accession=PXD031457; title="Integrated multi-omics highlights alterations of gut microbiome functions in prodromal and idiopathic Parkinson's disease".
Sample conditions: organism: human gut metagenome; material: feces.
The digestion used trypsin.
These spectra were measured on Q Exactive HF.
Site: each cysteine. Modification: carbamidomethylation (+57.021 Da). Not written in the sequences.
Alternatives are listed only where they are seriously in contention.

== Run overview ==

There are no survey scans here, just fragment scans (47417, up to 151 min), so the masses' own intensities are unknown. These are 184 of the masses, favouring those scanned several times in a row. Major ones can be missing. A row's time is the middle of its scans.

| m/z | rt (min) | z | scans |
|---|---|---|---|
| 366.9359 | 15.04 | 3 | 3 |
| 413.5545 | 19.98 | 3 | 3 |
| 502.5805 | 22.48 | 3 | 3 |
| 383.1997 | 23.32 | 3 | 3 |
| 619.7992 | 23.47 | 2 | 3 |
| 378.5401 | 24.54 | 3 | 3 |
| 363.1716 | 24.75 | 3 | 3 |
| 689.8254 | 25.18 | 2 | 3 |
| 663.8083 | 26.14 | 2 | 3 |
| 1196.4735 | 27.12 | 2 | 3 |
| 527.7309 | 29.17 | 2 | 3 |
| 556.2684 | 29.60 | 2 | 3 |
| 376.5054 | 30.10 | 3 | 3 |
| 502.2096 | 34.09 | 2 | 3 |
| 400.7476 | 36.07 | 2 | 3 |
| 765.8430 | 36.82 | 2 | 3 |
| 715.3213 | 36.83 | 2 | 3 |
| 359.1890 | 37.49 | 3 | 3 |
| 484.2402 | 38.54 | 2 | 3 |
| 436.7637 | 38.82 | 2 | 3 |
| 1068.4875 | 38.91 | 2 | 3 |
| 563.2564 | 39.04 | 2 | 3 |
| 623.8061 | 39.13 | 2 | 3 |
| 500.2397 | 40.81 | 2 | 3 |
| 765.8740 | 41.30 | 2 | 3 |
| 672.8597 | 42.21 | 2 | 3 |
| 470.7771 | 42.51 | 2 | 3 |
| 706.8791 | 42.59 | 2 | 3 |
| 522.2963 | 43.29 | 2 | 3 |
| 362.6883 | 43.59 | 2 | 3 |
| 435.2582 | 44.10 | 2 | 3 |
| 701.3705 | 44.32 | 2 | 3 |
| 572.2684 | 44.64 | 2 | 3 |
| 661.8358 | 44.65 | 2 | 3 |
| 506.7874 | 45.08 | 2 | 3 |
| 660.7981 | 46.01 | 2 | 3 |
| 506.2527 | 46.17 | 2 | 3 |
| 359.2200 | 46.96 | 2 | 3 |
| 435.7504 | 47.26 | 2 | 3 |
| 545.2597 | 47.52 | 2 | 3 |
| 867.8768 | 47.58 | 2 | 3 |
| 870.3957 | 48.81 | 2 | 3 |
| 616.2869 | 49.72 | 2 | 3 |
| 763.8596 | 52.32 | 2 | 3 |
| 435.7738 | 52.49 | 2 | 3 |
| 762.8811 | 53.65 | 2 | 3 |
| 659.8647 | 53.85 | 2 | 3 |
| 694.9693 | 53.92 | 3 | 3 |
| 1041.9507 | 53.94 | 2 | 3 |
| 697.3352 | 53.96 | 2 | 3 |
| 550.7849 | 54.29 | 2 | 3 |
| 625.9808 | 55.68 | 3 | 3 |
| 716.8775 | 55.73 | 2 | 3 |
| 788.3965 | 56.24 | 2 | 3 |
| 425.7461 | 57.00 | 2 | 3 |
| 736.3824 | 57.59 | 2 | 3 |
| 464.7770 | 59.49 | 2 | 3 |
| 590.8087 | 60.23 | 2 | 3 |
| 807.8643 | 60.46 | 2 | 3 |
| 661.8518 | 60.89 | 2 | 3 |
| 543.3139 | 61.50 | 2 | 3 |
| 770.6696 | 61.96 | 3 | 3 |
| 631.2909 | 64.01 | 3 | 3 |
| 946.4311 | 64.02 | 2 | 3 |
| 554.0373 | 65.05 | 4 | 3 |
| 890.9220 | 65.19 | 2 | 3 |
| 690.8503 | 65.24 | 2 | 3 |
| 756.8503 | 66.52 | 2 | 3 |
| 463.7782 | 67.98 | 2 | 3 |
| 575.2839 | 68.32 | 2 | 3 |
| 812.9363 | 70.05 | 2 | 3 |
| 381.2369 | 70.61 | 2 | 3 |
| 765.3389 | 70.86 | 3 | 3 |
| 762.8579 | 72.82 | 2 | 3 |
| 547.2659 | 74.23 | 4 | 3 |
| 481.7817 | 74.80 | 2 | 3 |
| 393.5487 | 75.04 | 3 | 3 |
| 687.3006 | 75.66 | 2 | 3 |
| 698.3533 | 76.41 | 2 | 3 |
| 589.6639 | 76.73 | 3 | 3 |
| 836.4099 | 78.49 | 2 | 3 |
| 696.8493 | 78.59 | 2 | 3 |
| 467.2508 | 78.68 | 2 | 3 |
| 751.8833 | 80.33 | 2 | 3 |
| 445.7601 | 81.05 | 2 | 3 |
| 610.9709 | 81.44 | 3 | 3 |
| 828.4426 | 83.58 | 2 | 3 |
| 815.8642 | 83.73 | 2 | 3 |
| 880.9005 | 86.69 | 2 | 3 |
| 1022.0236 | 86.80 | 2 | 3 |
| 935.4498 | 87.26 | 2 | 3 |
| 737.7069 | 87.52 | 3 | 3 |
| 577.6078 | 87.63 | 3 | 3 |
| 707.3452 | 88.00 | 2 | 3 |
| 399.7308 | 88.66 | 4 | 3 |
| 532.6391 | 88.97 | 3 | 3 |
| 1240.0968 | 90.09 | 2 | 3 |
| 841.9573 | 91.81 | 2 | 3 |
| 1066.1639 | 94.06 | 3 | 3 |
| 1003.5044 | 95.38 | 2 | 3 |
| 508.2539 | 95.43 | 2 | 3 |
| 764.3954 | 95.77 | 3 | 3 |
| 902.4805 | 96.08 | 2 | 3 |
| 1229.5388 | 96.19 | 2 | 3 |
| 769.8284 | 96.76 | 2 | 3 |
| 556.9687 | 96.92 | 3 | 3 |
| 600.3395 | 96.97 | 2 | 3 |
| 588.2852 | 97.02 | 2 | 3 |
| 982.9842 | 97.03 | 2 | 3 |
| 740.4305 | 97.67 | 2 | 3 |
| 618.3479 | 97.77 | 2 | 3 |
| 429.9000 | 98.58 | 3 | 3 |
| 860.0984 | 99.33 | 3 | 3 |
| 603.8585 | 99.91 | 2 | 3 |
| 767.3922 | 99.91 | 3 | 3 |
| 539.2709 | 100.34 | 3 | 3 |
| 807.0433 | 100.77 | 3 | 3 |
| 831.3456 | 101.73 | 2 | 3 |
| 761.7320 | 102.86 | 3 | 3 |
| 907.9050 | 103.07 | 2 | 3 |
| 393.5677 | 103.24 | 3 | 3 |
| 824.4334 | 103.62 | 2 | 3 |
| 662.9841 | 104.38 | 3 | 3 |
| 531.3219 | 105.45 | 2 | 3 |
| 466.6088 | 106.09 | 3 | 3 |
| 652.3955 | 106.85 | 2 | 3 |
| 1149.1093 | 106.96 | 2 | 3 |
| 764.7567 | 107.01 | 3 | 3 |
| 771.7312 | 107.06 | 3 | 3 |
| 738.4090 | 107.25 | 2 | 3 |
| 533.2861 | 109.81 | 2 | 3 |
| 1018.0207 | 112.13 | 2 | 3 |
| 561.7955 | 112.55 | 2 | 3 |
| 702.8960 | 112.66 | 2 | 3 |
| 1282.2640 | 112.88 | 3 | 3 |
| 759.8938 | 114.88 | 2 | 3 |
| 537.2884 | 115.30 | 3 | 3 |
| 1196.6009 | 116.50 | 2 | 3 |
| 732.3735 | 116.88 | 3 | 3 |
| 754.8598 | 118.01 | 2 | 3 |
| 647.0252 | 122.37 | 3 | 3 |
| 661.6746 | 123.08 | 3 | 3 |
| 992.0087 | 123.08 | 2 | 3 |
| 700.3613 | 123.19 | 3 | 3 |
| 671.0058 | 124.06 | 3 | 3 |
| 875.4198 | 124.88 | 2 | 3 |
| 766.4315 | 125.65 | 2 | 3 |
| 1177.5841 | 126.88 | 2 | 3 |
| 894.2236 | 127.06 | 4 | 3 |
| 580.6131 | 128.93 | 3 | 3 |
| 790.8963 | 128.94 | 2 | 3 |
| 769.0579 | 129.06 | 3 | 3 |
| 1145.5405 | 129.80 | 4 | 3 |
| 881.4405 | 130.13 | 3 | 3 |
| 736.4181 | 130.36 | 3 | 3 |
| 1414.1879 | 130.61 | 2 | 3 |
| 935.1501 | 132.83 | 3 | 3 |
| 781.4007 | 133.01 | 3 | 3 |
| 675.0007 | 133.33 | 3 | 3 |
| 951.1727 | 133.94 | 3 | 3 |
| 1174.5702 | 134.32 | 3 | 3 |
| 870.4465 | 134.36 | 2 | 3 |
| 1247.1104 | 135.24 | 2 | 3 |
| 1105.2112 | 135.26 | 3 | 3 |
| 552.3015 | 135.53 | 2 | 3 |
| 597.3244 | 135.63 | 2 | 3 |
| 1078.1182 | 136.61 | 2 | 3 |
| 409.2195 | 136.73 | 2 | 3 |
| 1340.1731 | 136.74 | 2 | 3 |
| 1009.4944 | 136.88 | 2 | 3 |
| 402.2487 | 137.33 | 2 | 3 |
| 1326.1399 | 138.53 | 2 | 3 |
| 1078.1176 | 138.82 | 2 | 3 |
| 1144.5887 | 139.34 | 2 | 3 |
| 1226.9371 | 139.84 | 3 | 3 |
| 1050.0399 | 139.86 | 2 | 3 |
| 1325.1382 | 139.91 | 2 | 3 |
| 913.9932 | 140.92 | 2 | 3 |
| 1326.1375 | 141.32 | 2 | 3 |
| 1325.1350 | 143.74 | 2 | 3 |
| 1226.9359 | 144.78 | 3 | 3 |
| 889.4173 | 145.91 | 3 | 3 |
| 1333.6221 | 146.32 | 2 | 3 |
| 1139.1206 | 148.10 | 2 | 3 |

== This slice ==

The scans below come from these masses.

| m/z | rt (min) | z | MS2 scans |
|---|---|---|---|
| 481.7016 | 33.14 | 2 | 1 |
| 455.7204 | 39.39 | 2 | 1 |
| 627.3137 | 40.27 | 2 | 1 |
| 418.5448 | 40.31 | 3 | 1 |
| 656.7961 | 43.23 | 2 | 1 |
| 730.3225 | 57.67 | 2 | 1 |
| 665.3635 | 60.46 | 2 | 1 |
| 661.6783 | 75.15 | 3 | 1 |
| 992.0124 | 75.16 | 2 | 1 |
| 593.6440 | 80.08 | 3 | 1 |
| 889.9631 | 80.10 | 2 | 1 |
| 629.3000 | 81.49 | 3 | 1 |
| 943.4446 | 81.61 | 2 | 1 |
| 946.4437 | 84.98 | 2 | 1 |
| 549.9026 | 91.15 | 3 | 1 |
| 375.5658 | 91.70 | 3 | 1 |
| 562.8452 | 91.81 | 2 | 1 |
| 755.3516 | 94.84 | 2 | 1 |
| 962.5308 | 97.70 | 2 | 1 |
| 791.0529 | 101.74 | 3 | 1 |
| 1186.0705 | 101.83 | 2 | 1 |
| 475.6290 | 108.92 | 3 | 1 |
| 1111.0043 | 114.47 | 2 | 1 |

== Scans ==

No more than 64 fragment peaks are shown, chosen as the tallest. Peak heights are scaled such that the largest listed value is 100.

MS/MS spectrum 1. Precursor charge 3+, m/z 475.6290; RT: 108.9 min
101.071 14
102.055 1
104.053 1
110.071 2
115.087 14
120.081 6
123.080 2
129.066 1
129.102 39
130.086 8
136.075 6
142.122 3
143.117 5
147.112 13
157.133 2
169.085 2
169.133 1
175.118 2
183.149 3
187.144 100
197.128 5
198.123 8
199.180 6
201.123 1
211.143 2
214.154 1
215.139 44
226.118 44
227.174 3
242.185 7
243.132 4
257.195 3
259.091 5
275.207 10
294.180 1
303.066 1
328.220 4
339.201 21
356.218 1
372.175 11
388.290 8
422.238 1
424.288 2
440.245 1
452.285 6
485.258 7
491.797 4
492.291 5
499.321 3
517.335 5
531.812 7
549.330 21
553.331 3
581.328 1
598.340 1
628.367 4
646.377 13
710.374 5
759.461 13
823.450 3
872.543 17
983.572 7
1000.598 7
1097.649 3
Ions assigned:
147.112	y1 +K
275.207	y2 +K
388.290	y3 +L
517.335	y4 +E
646.377	y5 +E
759.461	y6 +I
872.543	y7 +I
1000.598	y8 +Q
1097.649	y9 +P
549.330	y9 2+
215.139	b2 +TL
328.220	b3 +I
553.331	b5 +PQ
129.102	y1-H2O
130.086	y1-NH3
257.195	y2-H2O
499.321	y4-H2O
628.367	y5-H2O
983.572	y8-NH3
491.797	y8-H2O 2+
492.291	y8-NH3 2+
197.128	b2-H2O
187.144	a2
183.149	int. IP-CO
198.123	int. PQ-CO
199.180	int. LI-CO
211.143	int. IP
226.118	int. PQ
227.174	int. LI
242.185	int. LK
243.132	int. IE
259.091	int. EE
339.201	int. IPQ
356.218	int. IIE
372.175	int. IEE
452.285	int. LIPQ
485.258	int. IIEE
581.328	int. PQIIE
710.374	int. PQIIEE
101.071	immonium Q
102.055	immonium E
Best match: TLIPQIIEELKK
Estimated confidence: very high, 99%

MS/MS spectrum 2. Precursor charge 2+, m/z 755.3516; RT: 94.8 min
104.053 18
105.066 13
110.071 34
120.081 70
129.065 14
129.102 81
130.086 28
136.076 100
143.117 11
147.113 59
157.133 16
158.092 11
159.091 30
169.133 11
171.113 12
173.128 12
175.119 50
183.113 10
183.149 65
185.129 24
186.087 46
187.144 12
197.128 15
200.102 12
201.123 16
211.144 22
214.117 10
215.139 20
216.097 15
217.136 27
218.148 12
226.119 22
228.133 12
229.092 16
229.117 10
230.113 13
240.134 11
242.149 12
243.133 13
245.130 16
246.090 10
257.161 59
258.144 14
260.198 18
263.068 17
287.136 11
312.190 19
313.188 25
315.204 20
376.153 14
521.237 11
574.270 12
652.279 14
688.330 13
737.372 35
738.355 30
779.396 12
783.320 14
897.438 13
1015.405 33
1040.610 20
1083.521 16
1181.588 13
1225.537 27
Ions assigned:
147.113	y1 +K
521.237	y4 +NME
652.279	y5 +M
783.320	y6 +M
1015.405	y8 +TM
1225.537	y10 +PI
129.065	b2 +AG
186.087	b3 +G
129.102	y1-H2O
130.086	y1-NH3
258.144	y2-H2O
158.092	a3
104.053	immonium M
Best match: AGGVPITMMMNMEK
Estimated confidence: very high, 99%

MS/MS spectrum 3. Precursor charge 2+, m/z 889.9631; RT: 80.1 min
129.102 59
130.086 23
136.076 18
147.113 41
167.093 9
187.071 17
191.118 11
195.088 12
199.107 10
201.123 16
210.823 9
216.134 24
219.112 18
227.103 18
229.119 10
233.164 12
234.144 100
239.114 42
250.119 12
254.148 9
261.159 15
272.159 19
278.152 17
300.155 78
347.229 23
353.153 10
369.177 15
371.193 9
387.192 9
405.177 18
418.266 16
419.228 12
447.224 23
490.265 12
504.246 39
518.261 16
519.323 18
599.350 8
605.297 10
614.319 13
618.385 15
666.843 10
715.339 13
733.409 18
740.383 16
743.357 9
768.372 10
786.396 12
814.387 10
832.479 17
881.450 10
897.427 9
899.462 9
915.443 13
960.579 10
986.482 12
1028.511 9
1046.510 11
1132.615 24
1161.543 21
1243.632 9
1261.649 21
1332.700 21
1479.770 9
Ions assigned:
147.113	y1 +K
234.144	y2 +S
347.229	y3 +I
418.266	y4 +A
618.385	y6 +VT
733.409	y7 +D
832.479	y8 +V
960.579	y9 +K
1132.615	y11 +GD
1332.700	y13 +AE
1479.770	y14 +F
740.383	y14 2+
187.071	b2 +AD
300.155	b3 +I
447.224	b4 +F
518.261	b5 +A
1046.510	b10
1161.543	b11 +D
129.102	y1-H2O
130.086	y1-NH3
216.134	y2-H2O
1028.511	b10-H2O
272.159	a3
419.228	a4
490.265	a5
881.450	p-NH3 2+
191.118	int. FA-CO
201.123	int. VT
219.112	int. FA
229.119	int. DI
233.164	int. IF-CO
261.159	int. IF
405.177	int. FAEG
Best match: ADIFAEGDKVDVTAISK
Estimated confidence: very high, 99%

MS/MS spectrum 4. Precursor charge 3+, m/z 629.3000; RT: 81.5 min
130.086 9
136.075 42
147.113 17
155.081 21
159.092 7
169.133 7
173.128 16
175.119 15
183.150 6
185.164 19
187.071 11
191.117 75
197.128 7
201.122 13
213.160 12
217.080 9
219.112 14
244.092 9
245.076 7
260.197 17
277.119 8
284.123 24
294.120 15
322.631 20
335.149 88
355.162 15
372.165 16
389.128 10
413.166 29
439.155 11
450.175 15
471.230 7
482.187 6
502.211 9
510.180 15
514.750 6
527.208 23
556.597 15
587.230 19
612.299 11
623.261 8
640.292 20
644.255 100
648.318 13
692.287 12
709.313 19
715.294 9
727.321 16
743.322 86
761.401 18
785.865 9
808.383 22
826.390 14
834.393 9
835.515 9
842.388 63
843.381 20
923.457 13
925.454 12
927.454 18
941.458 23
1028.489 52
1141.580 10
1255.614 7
Ions assigned:
175.119	y1 +R
335.149	y2 +C
450.175	y3 +D
587.230	y4 +H
294.120	y4 2+
644.255	y5 +G
322.631	y5 2+
743.322	y6 +V
372.165	y6 2+
842.388	y7 +V
941.458	y8 +V
471.230	y8 2+
1028.489	y9 +S
514.750	y9 2+
1141.580	y10 +L
1255.614	y11 +N
785.865	y14 2+ +GEE
834.393	y15 2+ +P
556.597	y15 3+
219.112	b2 +AF
217.080	y3-NH3 2+
923.457	y8-H2O
191.117	a2
155.081	int. PG
173.128	int. LS-CO
187.071	int. GE
201.122	int. LS
244.092	int. EN
284.123	int. PGE
413.166	int. PGEE
527.208	int. PGEEN
640.292	int. PGEENL
Best match: AFPGEENLSVVVGHDCR
Estimated confidence: very high, 99%

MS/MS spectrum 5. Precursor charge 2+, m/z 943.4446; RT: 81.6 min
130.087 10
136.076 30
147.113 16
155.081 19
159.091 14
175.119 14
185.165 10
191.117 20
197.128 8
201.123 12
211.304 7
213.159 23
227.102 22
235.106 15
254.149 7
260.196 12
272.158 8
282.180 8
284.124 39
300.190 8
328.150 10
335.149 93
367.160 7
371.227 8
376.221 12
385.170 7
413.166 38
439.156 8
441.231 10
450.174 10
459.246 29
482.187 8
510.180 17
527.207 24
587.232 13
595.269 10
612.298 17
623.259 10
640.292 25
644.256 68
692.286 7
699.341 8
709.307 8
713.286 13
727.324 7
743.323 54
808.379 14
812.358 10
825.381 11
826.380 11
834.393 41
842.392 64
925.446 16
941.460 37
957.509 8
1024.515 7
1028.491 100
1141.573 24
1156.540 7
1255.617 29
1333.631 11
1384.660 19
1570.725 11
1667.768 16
Same neutral mass as scan 4, in a different charge state and at about the same time. The peaks in common include that scan's y5, y6, y7, y8, y9, y10, y11 and y15 2+.
Ions assigned:
175.119	y1 +R
335.149	y2 +C
450.174	y3 +D
587.232	y4 +H
644.256	y5 +G
743.323	y6 +V
842.392	y7 +V
941.460	y8 +V
1028.491	y9 +S
1141.573	y10 +L
1255.617	y11 +N
1384.660	y12 +E
1570.725	y14 +GE
1667.768	y15 +P
834.393	y15 2+
191.117	a2
155.081	int. PG
201.123	int. LS
282.180	int. LSV-H2O
284.124	int. PGE
300.190	int. LSV
413.166	int. PGEE
527.207	int. PGEEN
640.292	int. PGEENL
Best match: AFPGEENLSVVVGHDCR
Estimated confidence: very high, 99%

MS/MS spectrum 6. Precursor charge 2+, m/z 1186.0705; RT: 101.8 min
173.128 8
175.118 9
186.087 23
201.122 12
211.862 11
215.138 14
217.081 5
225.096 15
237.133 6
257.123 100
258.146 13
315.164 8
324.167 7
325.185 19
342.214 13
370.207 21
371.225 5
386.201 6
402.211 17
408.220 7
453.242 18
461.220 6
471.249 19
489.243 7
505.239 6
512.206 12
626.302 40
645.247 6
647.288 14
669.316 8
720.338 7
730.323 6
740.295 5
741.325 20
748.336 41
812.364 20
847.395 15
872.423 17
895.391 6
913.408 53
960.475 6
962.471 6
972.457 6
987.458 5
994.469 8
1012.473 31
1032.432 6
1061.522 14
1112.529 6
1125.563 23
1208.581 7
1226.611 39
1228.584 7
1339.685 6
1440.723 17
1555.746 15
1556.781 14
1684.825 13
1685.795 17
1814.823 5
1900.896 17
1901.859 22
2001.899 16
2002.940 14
Ions assigned:
402.211	y3 +HVF
489.243	y4 +S
626.302	y5 +H
741.325	y6 +D
812.364	y7 +A
913.408	y8 +T
1012.473	y9 +V
1125.563	y10 +L
1226.611	y11 +T
1339.685	y12 +L
1440.723	y13 +T
1555.746	y14 +D
1684.825	y15 +E
1900.896	y17 +SE
2001.899	y18 +T
257.123	b3 +AGQ
370.207	b4 +L
471.249	b5 +T
1032.432	b10
895.391	y8-H2O
994.469	y9-H2O
1208.581	y11-H2O
453.242	b5-H2O
669.316	b7-H2O
1228.584	b12-H2O
342.214	a4
173.128	int. VT-CO
186.087	int. GQ
201.122	int. VT
215.138	int. LT
217.081	int. SE
225.096	int. HS
237.133	int. HV
324.167	int. SHV
461.220	int. HSHV
Best match: AGQLTSEEDTLTLVTADHSHVF
Estimated confidence: very high, 99%

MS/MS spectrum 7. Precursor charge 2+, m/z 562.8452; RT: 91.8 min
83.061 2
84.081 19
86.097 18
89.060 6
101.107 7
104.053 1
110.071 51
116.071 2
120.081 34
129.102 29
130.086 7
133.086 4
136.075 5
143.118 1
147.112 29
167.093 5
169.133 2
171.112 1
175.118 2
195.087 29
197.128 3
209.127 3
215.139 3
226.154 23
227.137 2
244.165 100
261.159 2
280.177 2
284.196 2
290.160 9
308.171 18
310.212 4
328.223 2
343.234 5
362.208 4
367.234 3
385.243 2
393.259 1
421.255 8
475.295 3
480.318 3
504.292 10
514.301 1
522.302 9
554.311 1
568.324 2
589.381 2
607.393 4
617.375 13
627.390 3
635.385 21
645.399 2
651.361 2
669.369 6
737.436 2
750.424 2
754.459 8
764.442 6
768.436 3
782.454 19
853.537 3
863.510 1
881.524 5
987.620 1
Ions assigned:
147.112	y1 +K
244.165	y2 +P
343.234	y3 +V
987.620	y9
195.087	b2 +HG
308.171	b3 +I
421.255	b4 +L
522.302	b5 +T
635.385	b6 +L
782.454	b7 +F
881.524	b8 +V
129.102	y1-H2O
130.086	y1-NH3
226.154	y2-H2O
227.137	y2-NH3
290.160	b3-H2O
504.292	b5-H2O
617.375	b6-H2O
764.442	b7-H2O
863.510	b8-H2O
167.093	a2
280.177	a3
393.259	a4
607.393	a6
754.459	a7
143.118	int. GI-CO
169.133	int. VP-CO
171.112	int. GI
197.128	int. VP
215.139	int. LT
261.159	int. LF
284.196	int. GIL
310.212	int. ILT-H2O
328.223	int. ILT
362.208	int. TLF
385.243	int. GILT
84.081	immonium K-NH3
86.097	immonium L/I
101.107	immonium K
110.071	immonium H
120.081	immonium F
Best match: HGILTLFVPK
Estimated confidence: very high, 99%

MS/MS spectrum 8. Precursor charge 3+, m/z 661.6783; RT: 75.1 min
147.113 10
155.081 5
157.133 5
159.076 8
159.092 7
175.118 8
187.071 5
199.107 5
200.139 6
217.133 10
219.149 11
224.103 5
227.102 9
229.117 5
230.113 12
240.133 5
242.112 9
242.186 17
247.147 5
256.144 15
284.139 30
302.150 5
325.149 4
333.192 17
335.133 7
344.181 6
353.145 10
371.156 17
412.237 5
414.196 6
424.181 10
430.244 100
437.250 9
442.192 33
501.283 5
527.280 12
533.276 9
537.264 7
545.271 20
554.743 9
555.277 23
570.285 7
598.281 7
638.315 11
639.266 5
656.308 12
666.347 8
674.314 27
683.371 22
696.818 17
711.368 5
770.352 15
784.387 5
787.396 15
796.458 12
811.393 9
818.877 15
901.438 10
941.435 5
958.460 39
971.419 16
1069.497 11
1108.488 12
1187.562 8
Ions assigned:
147.113	y1 +K
333.192	y2 +W
430.244	y3 +P
545.271	y4 +D
674.314	y5 +E
787.396	y6 +I
901.438	y7 +N
958.460	y8 +G
1187.562	y10 +TQ
242.186	b2 +LK
683.371	b7
796.458	b8 +I
412.237	y3-H2O
656.308	y5-H2O
941.435	y8-NH3
1069.497	y9-NH3
666.347	b7-NH3
533.276	b11-NH3 2+
711.368	b14-NH3 2+
155.081	int. PG
224.103	int. PGS-H2O
230.113	int. TQ
242.112	int. PGS
256.144	int. PW-CO
284.139	int. PW
371.156	int. PGSE
414.196	int. GNIE
442.192	int. PGSEA
555.277	int. PGSEAI
159.092	immonium W
Best match: LKPGSEAITQGNIEDPWK
Estimated confidence: very high, 99%

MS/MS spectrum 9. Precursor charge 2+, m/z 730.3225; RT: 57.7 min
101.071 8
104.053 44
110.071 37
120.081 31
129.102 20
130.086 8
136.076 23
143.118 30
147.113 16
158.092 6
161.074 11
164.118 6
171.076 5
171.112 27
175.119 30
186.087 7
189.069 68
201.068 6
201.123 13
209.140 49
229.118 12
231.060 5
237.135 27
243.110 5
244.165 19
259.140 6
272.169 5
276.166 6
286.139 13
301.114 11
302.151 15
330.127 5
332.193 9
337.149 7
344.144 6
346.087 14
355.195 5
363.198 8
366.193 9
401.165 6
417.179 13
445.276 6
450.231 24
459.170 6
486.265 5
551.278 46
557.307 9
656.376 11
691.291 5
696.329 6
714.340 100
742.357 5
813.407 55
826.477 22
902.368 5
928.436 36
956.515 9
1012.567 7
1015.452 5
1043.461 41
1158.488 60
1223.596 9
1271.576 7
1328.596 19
Ions assigned:
175.119	y1 +R
276.166	y2 +T
363.198	y3 +S
450.231	y4 +S
551.278	y5 +T
714.340	y6 +Y
813.407	y7 +V
928.436	y8 +D
1043.461	y9 +D
1158.488	y10 +D
1271.576	y11 +L
1328.596	y12 +G
189.069	b2 +MG
302.151	b3 +L
417.179	b4 +D
158.092	y1-NH3
259.140	y2-NH3
696.329	y6-H2O
161.074	a2
143.118	int. GL-CO
171.112	int. GL
201.123	int. LD-CO
229.118	int. LD
231.060	int. DD
286.139	int. GLD
330.127	int. DDV
344.144	int. LDD
346.087	int. DDD
401.165	int. GLDD
459.170	int. LDDD
104.053	immonium M
136.076	immonium Y
Best match: MGLDDDVYTSSTR
Estimated confidence: very high, 99%

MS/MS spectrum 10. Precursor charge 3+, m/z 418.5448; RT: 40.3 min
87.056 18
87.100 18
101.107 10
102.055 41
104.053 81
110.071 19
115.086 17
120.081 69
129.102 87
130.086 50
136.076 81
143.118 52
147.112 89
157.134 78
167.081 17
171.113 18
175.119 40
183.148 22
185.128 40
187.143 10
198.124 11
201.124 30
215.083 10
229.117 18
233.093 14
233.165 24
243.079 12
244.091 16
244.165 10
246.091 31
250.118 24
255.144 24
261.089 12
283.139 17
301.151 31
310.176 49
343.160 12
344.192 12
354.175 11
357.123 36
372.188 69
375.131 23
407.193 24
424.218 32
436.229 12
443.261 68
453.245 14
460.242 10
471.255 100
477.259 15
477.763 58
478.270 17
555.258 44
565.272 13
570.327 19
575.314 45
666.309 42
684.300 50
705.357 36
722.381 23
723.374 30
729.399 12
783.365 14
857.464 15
Ions assigned:
147.112	y1 +K
310.176	y2 +Y
424.218	y3 +N
555.258	y4 +M
684.300	y5 +E
783.365	y6 +V
301.151	b3 +KGD
372.188	b4 +A
471.255	b5 +V
570.327	b6 +V
129.102	y1-H2O
130.086	y1-NH3
407.193	y3-NH3
283.139	b3-H2O
354.175	b4-H2O
453.245	b5-H2O
101.107	a1
344.192	a4
443.261	a5
244.091	int. GDA
343.160	int. GDAV
357.123	int. EMN-H2O
375.131	int. EMN
87.056	immonium N
102.055	immonium E
104.053	immonium M
136.076	immonium Y
Best match: KGDAVVEMNYK
Estimated confidence: very high, 99%

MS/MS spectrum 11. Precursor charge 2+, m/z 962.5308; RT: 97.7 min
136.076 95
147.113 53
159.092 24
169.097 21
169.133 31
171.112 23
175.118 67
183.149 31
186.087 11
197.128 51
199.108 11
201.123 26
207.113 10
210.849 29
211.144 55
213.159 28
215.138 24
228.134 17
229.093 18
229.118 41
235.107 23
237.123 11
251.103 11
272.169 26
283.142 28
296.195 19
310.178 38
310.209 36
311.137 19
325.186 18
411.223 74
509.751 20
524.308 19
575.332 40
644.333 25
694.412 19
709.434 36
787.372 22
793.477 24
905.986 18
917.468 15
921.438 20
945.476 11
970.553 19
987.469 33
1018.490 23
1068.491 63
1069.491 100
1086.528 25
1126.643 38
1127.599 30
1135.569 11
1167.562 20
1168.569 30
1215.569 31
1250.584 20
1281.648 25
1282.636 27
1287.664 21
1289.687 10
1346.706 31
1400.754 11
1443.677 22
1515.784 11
Ions assigned:
147.113	y1 +K
310.178	y2 +Y
411.223	y3 +T
694.412	y6 +GLI
793.477	y7 +V
1515.784	y13
905.986	y16 2+ +PVV
211.144	b2 +LP
310.209	b3 +V
524.308	b5 +VD
1018.490	b9
509.751	b9 2+
1287.664	b12 +LVG
644.333	b12 2+
1400.754	b13 +L
183.149	a2
296.195	int. PVV
136.076	immonium Y
Best match: LPVVDNENHLVGLITYK
Estimated confidence: very high, 99%

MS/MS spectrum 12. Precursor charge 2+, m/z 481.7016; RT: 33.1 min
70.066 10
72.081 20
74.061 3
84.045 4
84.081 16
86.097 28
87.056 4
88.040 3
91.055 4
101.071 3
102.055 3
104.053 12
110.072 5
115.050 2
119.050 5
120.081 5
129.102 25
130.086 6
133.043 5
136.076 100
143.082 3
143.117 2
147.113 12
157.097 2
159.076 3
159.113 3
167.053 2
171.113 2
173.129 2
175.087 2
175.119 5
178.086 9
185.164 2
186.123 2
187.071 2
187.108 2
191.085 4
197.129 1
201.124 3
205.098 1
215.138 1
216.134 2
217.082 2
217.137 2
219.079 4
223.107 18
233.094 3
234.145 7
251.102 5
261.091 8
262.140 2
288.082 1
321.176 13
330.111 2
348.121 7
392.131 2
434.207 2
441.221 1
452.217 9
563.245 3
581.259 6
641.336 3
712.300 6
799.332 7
Ions assigned:
147.113	y1 +K
234.145	y2 +S
321.176	y3 +S
452.217	y4 +M
581.259	y5 +E
712.300	y6 +M
799.332	y7 +S
251.102	b2 +YS
129.102	y1-H2O
130.086	y1-NH3
216.134	y2-H2O
434.207	y4-H2O
563.245	y5-H2O
233.094	b2-H2O
223.107	a2
191.085	int. SM-CO
219.079	int. SM
261.091	int. ME
330.111	int. SME-H2O
348.121	int. SME
392.131	int. MEM
84.045	immonium E-H2O
84.081	immonium K-NH3
102.055	immonium E
104.053	immonium M
136.076	immonium Y
Best match: YSMEMSSK
Estimated confidence: very high, 99%

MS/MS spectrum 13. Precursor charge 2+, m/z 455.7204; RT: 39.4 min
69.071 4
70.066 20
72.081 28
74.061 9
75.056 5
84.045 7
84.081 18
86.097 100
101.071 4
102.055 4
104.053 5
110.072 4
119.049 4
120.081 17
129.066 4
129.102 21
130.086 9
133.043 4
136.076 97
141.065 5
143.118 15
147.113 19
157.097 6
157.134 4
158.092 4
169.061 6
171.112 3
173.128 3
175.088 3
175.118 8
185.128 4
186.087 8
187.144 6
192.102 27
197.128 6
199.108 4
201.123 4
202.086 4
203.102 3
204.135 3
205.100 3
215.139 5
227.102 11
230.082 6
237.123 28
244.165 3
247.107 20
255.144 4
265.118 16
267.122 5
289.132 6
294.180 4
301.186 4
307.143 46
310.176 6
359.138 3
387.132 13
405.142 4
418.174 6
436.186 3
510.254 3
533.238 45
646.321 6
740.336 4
Ions assigned:
147.113	y1 +K
307.143	y2 +C
436.186	y3 +E
533.238	y4 +P
267.122	y4 2+
646.321	y5 +I
265.118	b2 +YT
129.102	y1-H2O
130.086	y1-NH3
289.132	y2-H2O
418.174	y3-H2O
247.107	b2-H2O
237.123	a2
187.144	int. TI-CO
197.128	int. TI-H2O
199.108	int. PE-CO
215.139	int. TI
227.102	int. PE
387.132	int. PEC
70.066	immonium P
74.061	immonium T
84.045	immonium E-H2O
84.081	immonium K-NH3
86.097	immonium L/I
102.055	immonium E
133.043	immonium C(cam)
136.076	immonium Y
Best match: YTIPECK
Estimated confidence: very high, 98%

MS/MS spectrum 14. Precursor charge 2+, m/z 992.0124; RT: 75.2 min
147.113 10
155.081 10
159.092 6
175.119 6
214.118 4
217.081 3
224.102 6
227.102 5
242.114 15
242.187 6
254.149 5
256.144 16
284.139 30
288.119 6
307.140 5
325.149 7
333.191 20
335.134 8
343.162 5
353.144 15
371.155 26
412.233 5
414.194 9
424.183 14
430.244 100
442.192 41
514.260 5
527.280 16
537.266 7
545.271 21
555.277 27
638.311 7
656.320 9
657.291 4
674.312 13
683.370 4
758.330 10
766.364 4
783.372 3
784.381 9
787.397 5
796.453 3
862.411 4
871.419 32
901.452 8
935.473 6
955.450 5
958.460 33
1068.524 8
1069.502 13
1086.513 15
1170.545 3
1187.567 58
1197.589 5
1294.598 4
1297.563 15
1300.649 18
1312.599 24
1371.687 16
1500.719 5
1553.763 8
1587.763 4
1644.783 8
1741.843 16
The same neutral mass as scan 8, at another charge and at about the same time. Recurring here: that scan's y1, y2, y3, y4, y5, y6, y8 and y10.
Ions assigned:
147.113	y1 +K
333.191	y2 +W
430.244	y3 +P
545.271	y4 +D
674.312	y5 +E
787.397	y6 +I
958.460	y8 +GN
1086.513	y9 +Q
1187.567	y10 +T
1300.649	y11 +I
1371.687	y12 +A
1500.719	y13 +E
1587.763	y14 +S
1644.783	y15 +G
1741.843	y16 +P
871.419	y16 2+
935.473	y17 2+ +K
242.187	b2 +LK
683.370	b7
796.453	b8 +I
412.233	y3-H2O
657.291	y5-NH3
1069.502	y9-NH3
1170.545	y10-NH3
862.411	y16-H2O 2+
155.081	int. PG
217.081	int. SE
224.102	int. PGS-H2O
242.114	int. PGS
256.144	int. PW-CO
284.139	int. PW
288.119	int. SEA
371.155	int. PGSE
414.194	int. GNIE
442.192	int. PGSEA
555.277	int. PGSEAI
159.092	immonium W
Best match: LKPGSEAITQGNIEDPWK
Estimated confidence: very high, 99%

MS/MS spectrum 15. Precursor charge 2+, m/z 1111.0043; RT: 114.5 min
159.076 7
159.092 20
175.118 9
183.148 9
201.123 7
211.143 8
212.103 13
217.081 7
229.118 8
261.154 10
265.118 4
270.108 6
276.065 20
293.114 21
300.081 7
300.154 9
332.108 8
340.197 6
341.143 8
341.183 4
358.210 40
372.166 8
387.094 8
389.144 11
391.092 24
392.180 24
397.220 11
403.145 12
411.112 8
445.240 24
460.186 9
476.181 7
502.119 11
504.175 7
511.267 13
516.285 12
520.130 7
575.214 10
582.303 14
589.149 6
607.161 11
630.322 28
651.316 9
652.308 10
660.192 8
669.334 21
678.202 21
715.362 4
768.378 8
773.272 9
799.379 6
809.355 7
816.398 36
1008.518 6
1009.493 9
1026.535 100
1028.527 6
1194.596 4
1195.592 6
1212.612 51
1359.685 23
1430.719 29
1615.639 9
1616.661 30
Ions assigned:
261.154	y2 +NK
358.210	y3 +P
445.240	y4 +S
630.322	y6 +NA
816.398	y7 +W
1026.535	y9 +PI
1212.612	y10 +W
1359.685	y11 +F
1430.719	y12 +A
159.076	b2 +AS
403.145	b4 +ED
678.202	b6 +CD
340.197	y3-H2O
341.183	y3-NH3
799.379	y7-NH3
1008.518	y9-H2O
1194.596	y10-H2O
1195.592	y10-NH3
270.108	b3-H2O
660.192	b6-H2O
773.272	b7-H2O
183.148	int. PI-CO
201.123	int. DI-CO
211.143	int. PI
212.103	int. PN
217.081	int. SE
229.118	int. DI
276.065	int. DC
300.154	int. DIA
332.108	int. SED
372.166	int. WNA
391.092	int. DCD
397.220	int. WPI
460.186	int. CDIA
504.175	int. DCDI
511.267	int. PIWN
520.130	int. EDCD
582.303	int. PIWNA
669.334	int. PIWNAS
159.092	immonium W
Best match: ASEDCDIAFWPIWNASPNK
Estimated confidence: very high, 99%

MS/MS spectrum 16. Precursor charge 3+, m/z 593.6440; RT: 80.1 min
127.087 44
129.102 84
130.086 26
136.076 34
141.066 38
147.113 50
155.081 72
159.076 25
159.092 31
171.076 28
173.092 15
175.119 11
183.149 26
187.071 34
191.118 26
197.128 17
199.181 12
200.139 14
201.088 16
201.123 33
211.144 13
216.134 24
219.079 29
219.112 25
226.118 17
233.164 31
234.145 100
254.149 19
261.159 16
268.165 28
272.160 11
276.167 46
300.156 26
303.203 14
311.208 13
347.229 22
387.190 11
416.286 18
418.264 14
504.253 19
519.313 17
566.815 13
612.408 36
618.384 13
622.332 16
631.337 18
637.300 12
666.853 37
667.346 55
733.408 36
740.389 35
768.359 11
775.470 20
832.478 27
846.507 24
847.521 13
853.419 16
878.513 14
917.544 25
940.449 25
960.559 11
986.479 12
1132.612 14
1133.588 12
Same neutral mass as scan 3, at another charge and at about the same time. The peaks in common include that scan's y2, y3, y4, y6, y7, y8, y11 and y14 2+.
Ions assigned:
147.113	y1 +K
234.145	y2 +S
347.229	y3 +I
418.264	y4 +A
519.313	y5 +T
618.384	y6 +V
733.408	y7 +D
832.478	y8 +V
1132.612	y11 +GDK
566.815	y11 2+
631.337	y12 2+ +E
666.853	y13 2+ +A
740.389	y14 2+ +F
187.071	b2 +AD
300.156	b3 +I
129.102	y1-H2O
130.086	y1-NH3
216.134	y2-H2O
201.123	y4-NH3 2+
622.332	y12-H2O 2+
159.076	a2
272.160	a3
387.190	int. DVTA
Best match: ADIFAEGDKVDVTAISK
Estimated confidence: very high, 99%

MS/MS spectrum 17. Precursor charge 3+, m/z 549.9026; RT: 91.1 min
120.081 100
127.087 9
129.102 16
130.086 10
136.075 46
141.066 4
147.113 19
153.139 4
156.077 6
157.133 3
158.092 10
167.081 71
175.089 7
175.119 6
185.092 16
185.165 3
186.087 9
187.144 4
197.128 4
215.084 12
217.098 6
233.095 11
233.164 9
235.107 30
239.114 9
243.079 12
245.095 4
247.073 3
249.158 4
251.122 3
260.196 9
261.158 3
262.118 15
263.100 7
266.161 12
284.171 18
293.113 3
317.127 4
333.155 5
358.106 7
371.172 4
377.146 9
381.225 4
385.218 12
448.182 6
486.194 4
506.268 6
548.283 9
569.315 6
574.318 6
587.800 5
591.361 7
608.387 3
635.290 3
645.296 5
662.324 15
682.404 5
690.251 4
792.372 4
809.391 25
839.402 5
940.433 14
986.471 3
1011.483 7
Ions assigned:
147.113	y1 +K
284.171	y2 +H
385.218	y3 +T
548.283	y4 +Y
662.324	y5 +N
809.391	y6 +F
940.433	y7 +M
129.102	y1-H2O
130.086	y1-NH3
266.161	y2-H2O
645.296	y5-NH3
792.372	y6-NH3
243.079	b2-H2O
358.106	b3-H2O
690.251	b6-H2O
233.095	a2
158.092	int. NA-CO
186.087	int. NA
235.107	int. DF-CO
239.114	int. TH
247.073	int. MD
262.118	int. FN
263.100	int. DF
317.127	int. NAM
333.155	int. FNA
377.146	int. DFN
448.182	int. DFNA
120.081	immonium F
136.075	immonium Y
Best match: EMDFNAMFNYTHK
Estimated confidence: very high, 99%

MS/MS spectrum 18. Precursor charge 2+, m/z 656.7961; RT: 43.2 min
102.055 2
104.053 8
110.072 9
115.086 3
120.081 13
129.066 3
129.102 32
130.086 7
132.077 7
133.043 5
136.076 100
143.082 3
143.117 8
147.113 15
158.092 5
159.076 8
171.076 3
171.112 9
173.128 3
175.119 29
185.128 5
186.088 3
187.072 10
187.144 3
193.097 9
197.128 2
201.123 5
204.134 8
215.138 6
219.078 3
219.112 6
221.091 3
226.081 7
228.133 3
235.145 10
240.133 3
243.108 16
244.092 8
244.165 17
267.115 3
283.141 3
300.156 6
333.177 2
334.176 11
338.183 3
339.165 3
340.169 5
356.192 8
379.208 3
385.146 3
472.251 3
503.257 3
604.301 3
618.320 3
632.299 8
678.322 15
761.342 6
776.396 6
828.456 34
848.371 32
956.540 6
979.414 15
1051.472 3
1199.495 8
Ions assigned:
175.119	y1 +R
503.257	y4 +QAE
632.299	y5 +E
761.342	y6 +E
848.371	y7 +S
979.414	y8 +M
1199.495	y10 +GY
171.112	b2 +LG
334.176	b3 +Y
158.092	y1-NH3
143.117	a2
193.097	int. GY-CO
219.078	int. MS
221.091	int. GY
102.055	immonium E
104.053	immonium M
136.076	immonium Y
Best match: LGYMSEEQAER
Estimated confidence: very high, 99%

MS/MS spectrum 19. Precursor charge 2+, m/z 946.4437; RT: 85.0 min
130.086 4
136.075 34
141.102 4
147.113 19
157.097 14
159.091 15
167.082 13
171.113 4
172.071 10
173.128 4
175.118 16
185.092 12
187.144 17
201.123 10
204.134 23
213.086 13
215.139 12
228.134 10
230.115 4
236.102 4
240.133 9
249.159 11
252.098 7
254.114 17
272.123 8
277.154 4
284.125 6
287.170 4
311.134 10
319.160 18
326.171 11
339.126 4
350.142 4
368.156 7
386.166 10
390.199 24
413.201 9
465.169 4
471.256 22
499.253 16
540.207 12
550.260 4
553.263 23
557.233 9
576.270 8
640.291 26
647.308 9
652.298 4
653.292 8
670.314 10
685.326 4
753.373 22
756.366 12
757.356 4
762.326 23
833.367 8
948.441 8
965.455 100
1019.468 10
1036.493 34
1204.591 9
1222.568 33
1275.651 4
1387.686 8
Ions assigned:
147.113	y1 +K
204.134	y2 +G
319.160	y3 +D
390.199	y4 +A
553.263	y5 +Y
640.291	y6 +S
753.373	y7 +L
965.455	y9 +PD
1036.493	y10 +A
1222.568	y11 +W
172.071	b2 +GN
557.233	b7
670.314	b8 +I
130.086	y1-NH3
1019.468	y10-NH3
252.098	b3-NH3
339.126	b4-NH3
540.207	b7-NH3
652.298	b8-H2O
653.292	b8-NH3
157.097	int. PS-CO
167.082	int. PS-H2O
171.113	int. GI
173.128	int. LS-CO
185.092	int. PS
201.123	int. LS
213.086	int. PD
228.134	int. GGI
254.114	int. PSS-H2O
272.123	int. PSS
284.125	int. APD
326.171	int. PDL
386.166	int. NPSS
413.201	int. PDLS
499.253	int. PSSGGI
576.270	int. PDLSY
136.075	immonium Y
159.091	immonium W
Best match: GNPSSGGIWAPDLSYADGK
Estimated confidence: very high, 99%

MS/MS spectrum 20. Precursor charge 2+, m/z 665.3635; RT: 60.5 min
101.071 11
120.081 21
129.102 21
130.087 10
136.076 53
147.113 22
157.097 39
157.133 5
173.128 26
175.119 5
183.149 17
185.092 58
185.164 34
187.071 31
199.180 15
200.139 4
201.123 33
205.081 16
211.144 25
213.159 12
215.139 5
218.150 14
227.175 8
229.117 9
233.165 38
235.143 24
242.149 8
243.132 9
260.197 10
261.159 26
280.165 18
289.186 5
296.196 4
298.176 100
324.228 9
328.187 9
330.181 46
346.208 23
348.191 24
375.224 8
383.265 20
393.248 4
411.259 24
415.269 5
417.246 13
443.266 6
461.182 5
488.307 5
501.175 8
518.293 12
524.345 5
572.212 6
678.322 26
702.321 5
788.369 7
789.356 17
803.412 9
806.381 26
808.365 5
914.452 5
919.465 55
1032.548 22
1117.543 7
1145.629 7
Ions assigned: nothing assigned
Best match: no confident match

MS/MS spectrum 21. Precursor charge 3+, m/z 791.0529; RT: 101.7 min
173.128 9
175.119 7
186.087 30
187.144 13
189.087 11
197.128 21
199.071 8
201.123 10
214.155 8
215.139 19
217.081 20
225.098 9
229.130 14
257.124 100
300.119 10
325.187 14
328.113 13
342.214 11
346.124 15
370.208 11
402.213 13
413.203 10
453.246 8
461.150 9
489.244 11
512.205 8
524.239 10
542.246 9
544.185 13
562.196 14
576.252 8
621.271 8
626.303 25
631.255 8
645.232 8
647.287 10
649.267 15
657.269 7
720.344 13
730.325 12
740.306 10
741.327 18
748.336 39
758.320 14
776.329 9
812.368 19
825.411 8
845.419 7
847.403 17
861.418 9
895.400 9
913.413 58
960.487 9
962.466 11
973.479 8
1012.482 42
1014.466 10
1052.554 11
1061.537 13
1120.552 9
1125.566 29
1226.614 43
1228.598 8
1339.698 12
Same neutral mass as scan 6, in a different charge state and at about the same time. The peaks in common include that scan's y5, y6, y7, y8, y9, y10, y11 and y12.
Ions assigned:
402.213	y3 +HVF
489.244	y4 +S
626.303	y5 +H
741.327	y6 +D
812.368	y7 +A
913.413	y8 +T
1012.482	y9 +V
1125.566	y10 +L
1226.614	y11 +T
1339.698	y12 +L
257.124	b3 +AGQ
370.208	b4 +L
895.400	y8-H2O
453.246	b5-H2O
229.130	a3
342.214	a4
173.128	int. VT-CO
186.087	int. GQ
187.144	int. LT-CO
189.087	int. TS
197.128	int. LT-H2O
199.071	int. SE-H2O
201.123	int. VT
215.139	int. LT
217.081	int. SE
225.098	int. HS
328.113	int. SEE-H2O
346.124	int. SEE
461.150	int. SEED
Best match: AGQLTSEEDTLTLVTADHSHVF
Estimated confidence: very high, 99%

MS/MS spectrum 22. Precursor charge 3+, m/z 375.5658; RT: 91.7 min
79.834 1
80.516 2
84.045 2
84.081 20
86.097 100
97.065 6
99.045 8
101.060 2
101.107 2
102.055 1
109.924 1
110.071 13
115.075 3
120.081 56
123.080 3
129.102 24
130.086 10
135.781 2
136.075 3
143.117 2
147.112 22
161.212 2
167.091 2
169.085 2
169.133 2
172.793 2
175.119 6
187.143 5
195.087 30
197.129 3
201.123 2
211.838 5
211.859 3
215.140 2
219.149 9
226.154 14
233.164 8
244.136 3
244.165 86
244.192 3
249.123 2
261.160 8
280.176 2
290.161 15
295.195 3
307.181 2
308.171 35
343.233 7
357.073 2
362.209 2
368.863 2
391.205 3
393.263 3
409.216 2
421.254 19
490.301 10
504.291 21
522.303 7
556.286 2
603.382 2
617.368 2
Same neutral mass as scan 7, at another charge and at about the same time. The peaks in common include that scan's b2, b3, b4, b5, y1, y2 and y3.
Ions assigned:
147.112	y1 +K
244.165	y2 +P
343.233	y3 +V
490.301	y4 +F
603.382	y5 +L
195.087	b2 +HG
308.171	b3 +I
421.254	b4 +L
522.303	b5 +T
129.102	y1-H2O
130.086	y1-NH3
226.154	y2-H2O
290.161	b3-H2O
504.291	b5-H2O
167.091	a2
280.176	a3
169.133	int. VP-CO
187.143	int. LT-CO
197.129	int. VP
215.140	int. LT
233.164	int. LF-CO
261.160	int. LF
362.209	int. TLF
84.081	immonium K-NH3
86.097	immonium L/I
101.107	immonium K
110.071	immonium H
120.081	immonium F
Best match: HGILTLFVPK
Estimated confidence: very high, 99%

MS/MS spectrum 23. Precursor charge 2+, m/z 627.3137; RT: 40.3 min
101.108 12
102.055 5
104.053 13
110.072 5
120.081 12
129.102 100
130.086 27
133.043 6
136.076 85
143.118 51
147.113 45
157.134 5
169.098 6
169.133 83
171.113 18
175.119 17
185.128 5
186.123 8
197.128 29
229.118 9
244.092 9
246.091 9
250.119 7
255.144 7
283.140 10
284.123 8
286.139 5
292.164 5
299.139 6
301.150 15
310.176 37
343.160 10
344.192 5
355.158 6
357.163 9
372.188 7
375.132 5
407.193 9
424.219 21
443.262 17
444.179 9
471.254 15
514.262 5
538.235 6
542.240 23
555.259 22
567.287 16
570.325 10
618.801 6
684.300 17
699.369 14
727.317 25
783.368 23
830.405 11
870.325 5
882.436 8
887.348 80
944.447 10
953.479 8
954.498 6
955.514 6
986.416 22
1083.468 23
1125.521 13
Same neutral mass as scan 10, at another charge and at about the same time. The peaks in common include that scan's b5, b6, y1, y2, y3, y4, y5 and y6.
Ions assigned:
147.113	y1 +K
310.176	y2 +Y
424.219	y3 +N
555.259	y4 +M
684.300	y5 +E
783.368	y6 +V
882.436	y7 +V
953.479	y8 +A
1125.521	y10 +GD
186.123	b2 +KG
301.150	b3 +D
372.188	b4 +A
471.254	b5 +V
570.325	b6 +V
699.369	b7 +E
830.405	b8 +M
944.447	b9 +N
129.102	y1-H2O
130.086	y1-NH3
292.164	y2-H2O
407.193	y3-NH3
538.235	y4-NH3
169.098	b2-NH3
283.140	b3-H2O
284.123	b3-NH3
355.158	b4-NH3
101.108	a1
344.192	a4
443.262	a5
618.801	p-NH3 2+
143.118	int. AV-CO
171.113	int. AV
229.118	int. VE
244.092	int. GDA
246.091	int. MN
286.139	int. DAV
343.160	int. GDAV
375.132	int. EMN
102.055	immonium E
104.053	immonium M
136.076	immonium Y
Best match: KGDAVVEMNYK
Estimated confidence: very high, 99%

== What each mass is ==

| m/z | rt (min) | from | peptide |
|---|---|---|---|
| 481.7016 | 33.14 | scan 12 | YSMEMSSK |
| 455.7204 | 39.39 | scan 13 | YTIPECK |
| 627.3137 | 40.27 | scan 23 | KGDAVVEMNYK |
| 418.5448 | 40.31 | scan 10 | KGDAVVEMNYK |
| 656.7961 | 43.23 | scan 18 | LGYMSEEQAER |
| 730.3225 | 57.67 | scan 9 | MGLDDDVYTSSTR |
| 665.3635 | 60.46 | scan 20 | unassigned |
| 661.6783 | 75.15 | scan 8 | LKPGSEAITQGNIEDPWK |
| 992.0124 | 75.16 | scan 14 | LKPGSEAITQGNIEDPWK |
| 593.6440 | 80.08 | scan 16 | ADIFAEGDKVDVTAISK |
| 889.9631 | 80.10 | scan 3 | ADIFAEGDKVDVTAISK |
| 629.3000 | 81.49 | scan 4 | AFPGEENLSVVVGHDCR |
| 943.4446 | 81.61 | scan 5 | AFPGEENLSVVVGHDCR |
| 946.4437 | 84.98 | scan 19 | GNPSSGGIWAPDLSYADGK |
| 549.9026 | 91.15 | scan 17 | EMDFNAMFNYTHK |
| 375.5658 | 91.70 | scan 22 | HGILTLFVPK |
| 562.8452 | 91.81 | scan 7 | HGILTLFVPK |
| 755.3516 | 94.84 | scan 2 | AGGVPITMMMNMEK |
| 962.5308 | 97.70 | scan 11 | LPVVDNENHLVGLITYK |
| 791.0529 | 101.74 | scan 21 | AGQLTSEEDTLTLVTADHSHVF |
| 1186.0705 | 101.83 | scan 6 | AGQLTSEEDTLTLVTADHSHVF |
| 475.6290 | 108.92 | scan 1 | TLIPQIIEELKK |
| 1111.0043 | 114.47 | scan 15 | ASEDCDIAFWPIWNASPNK |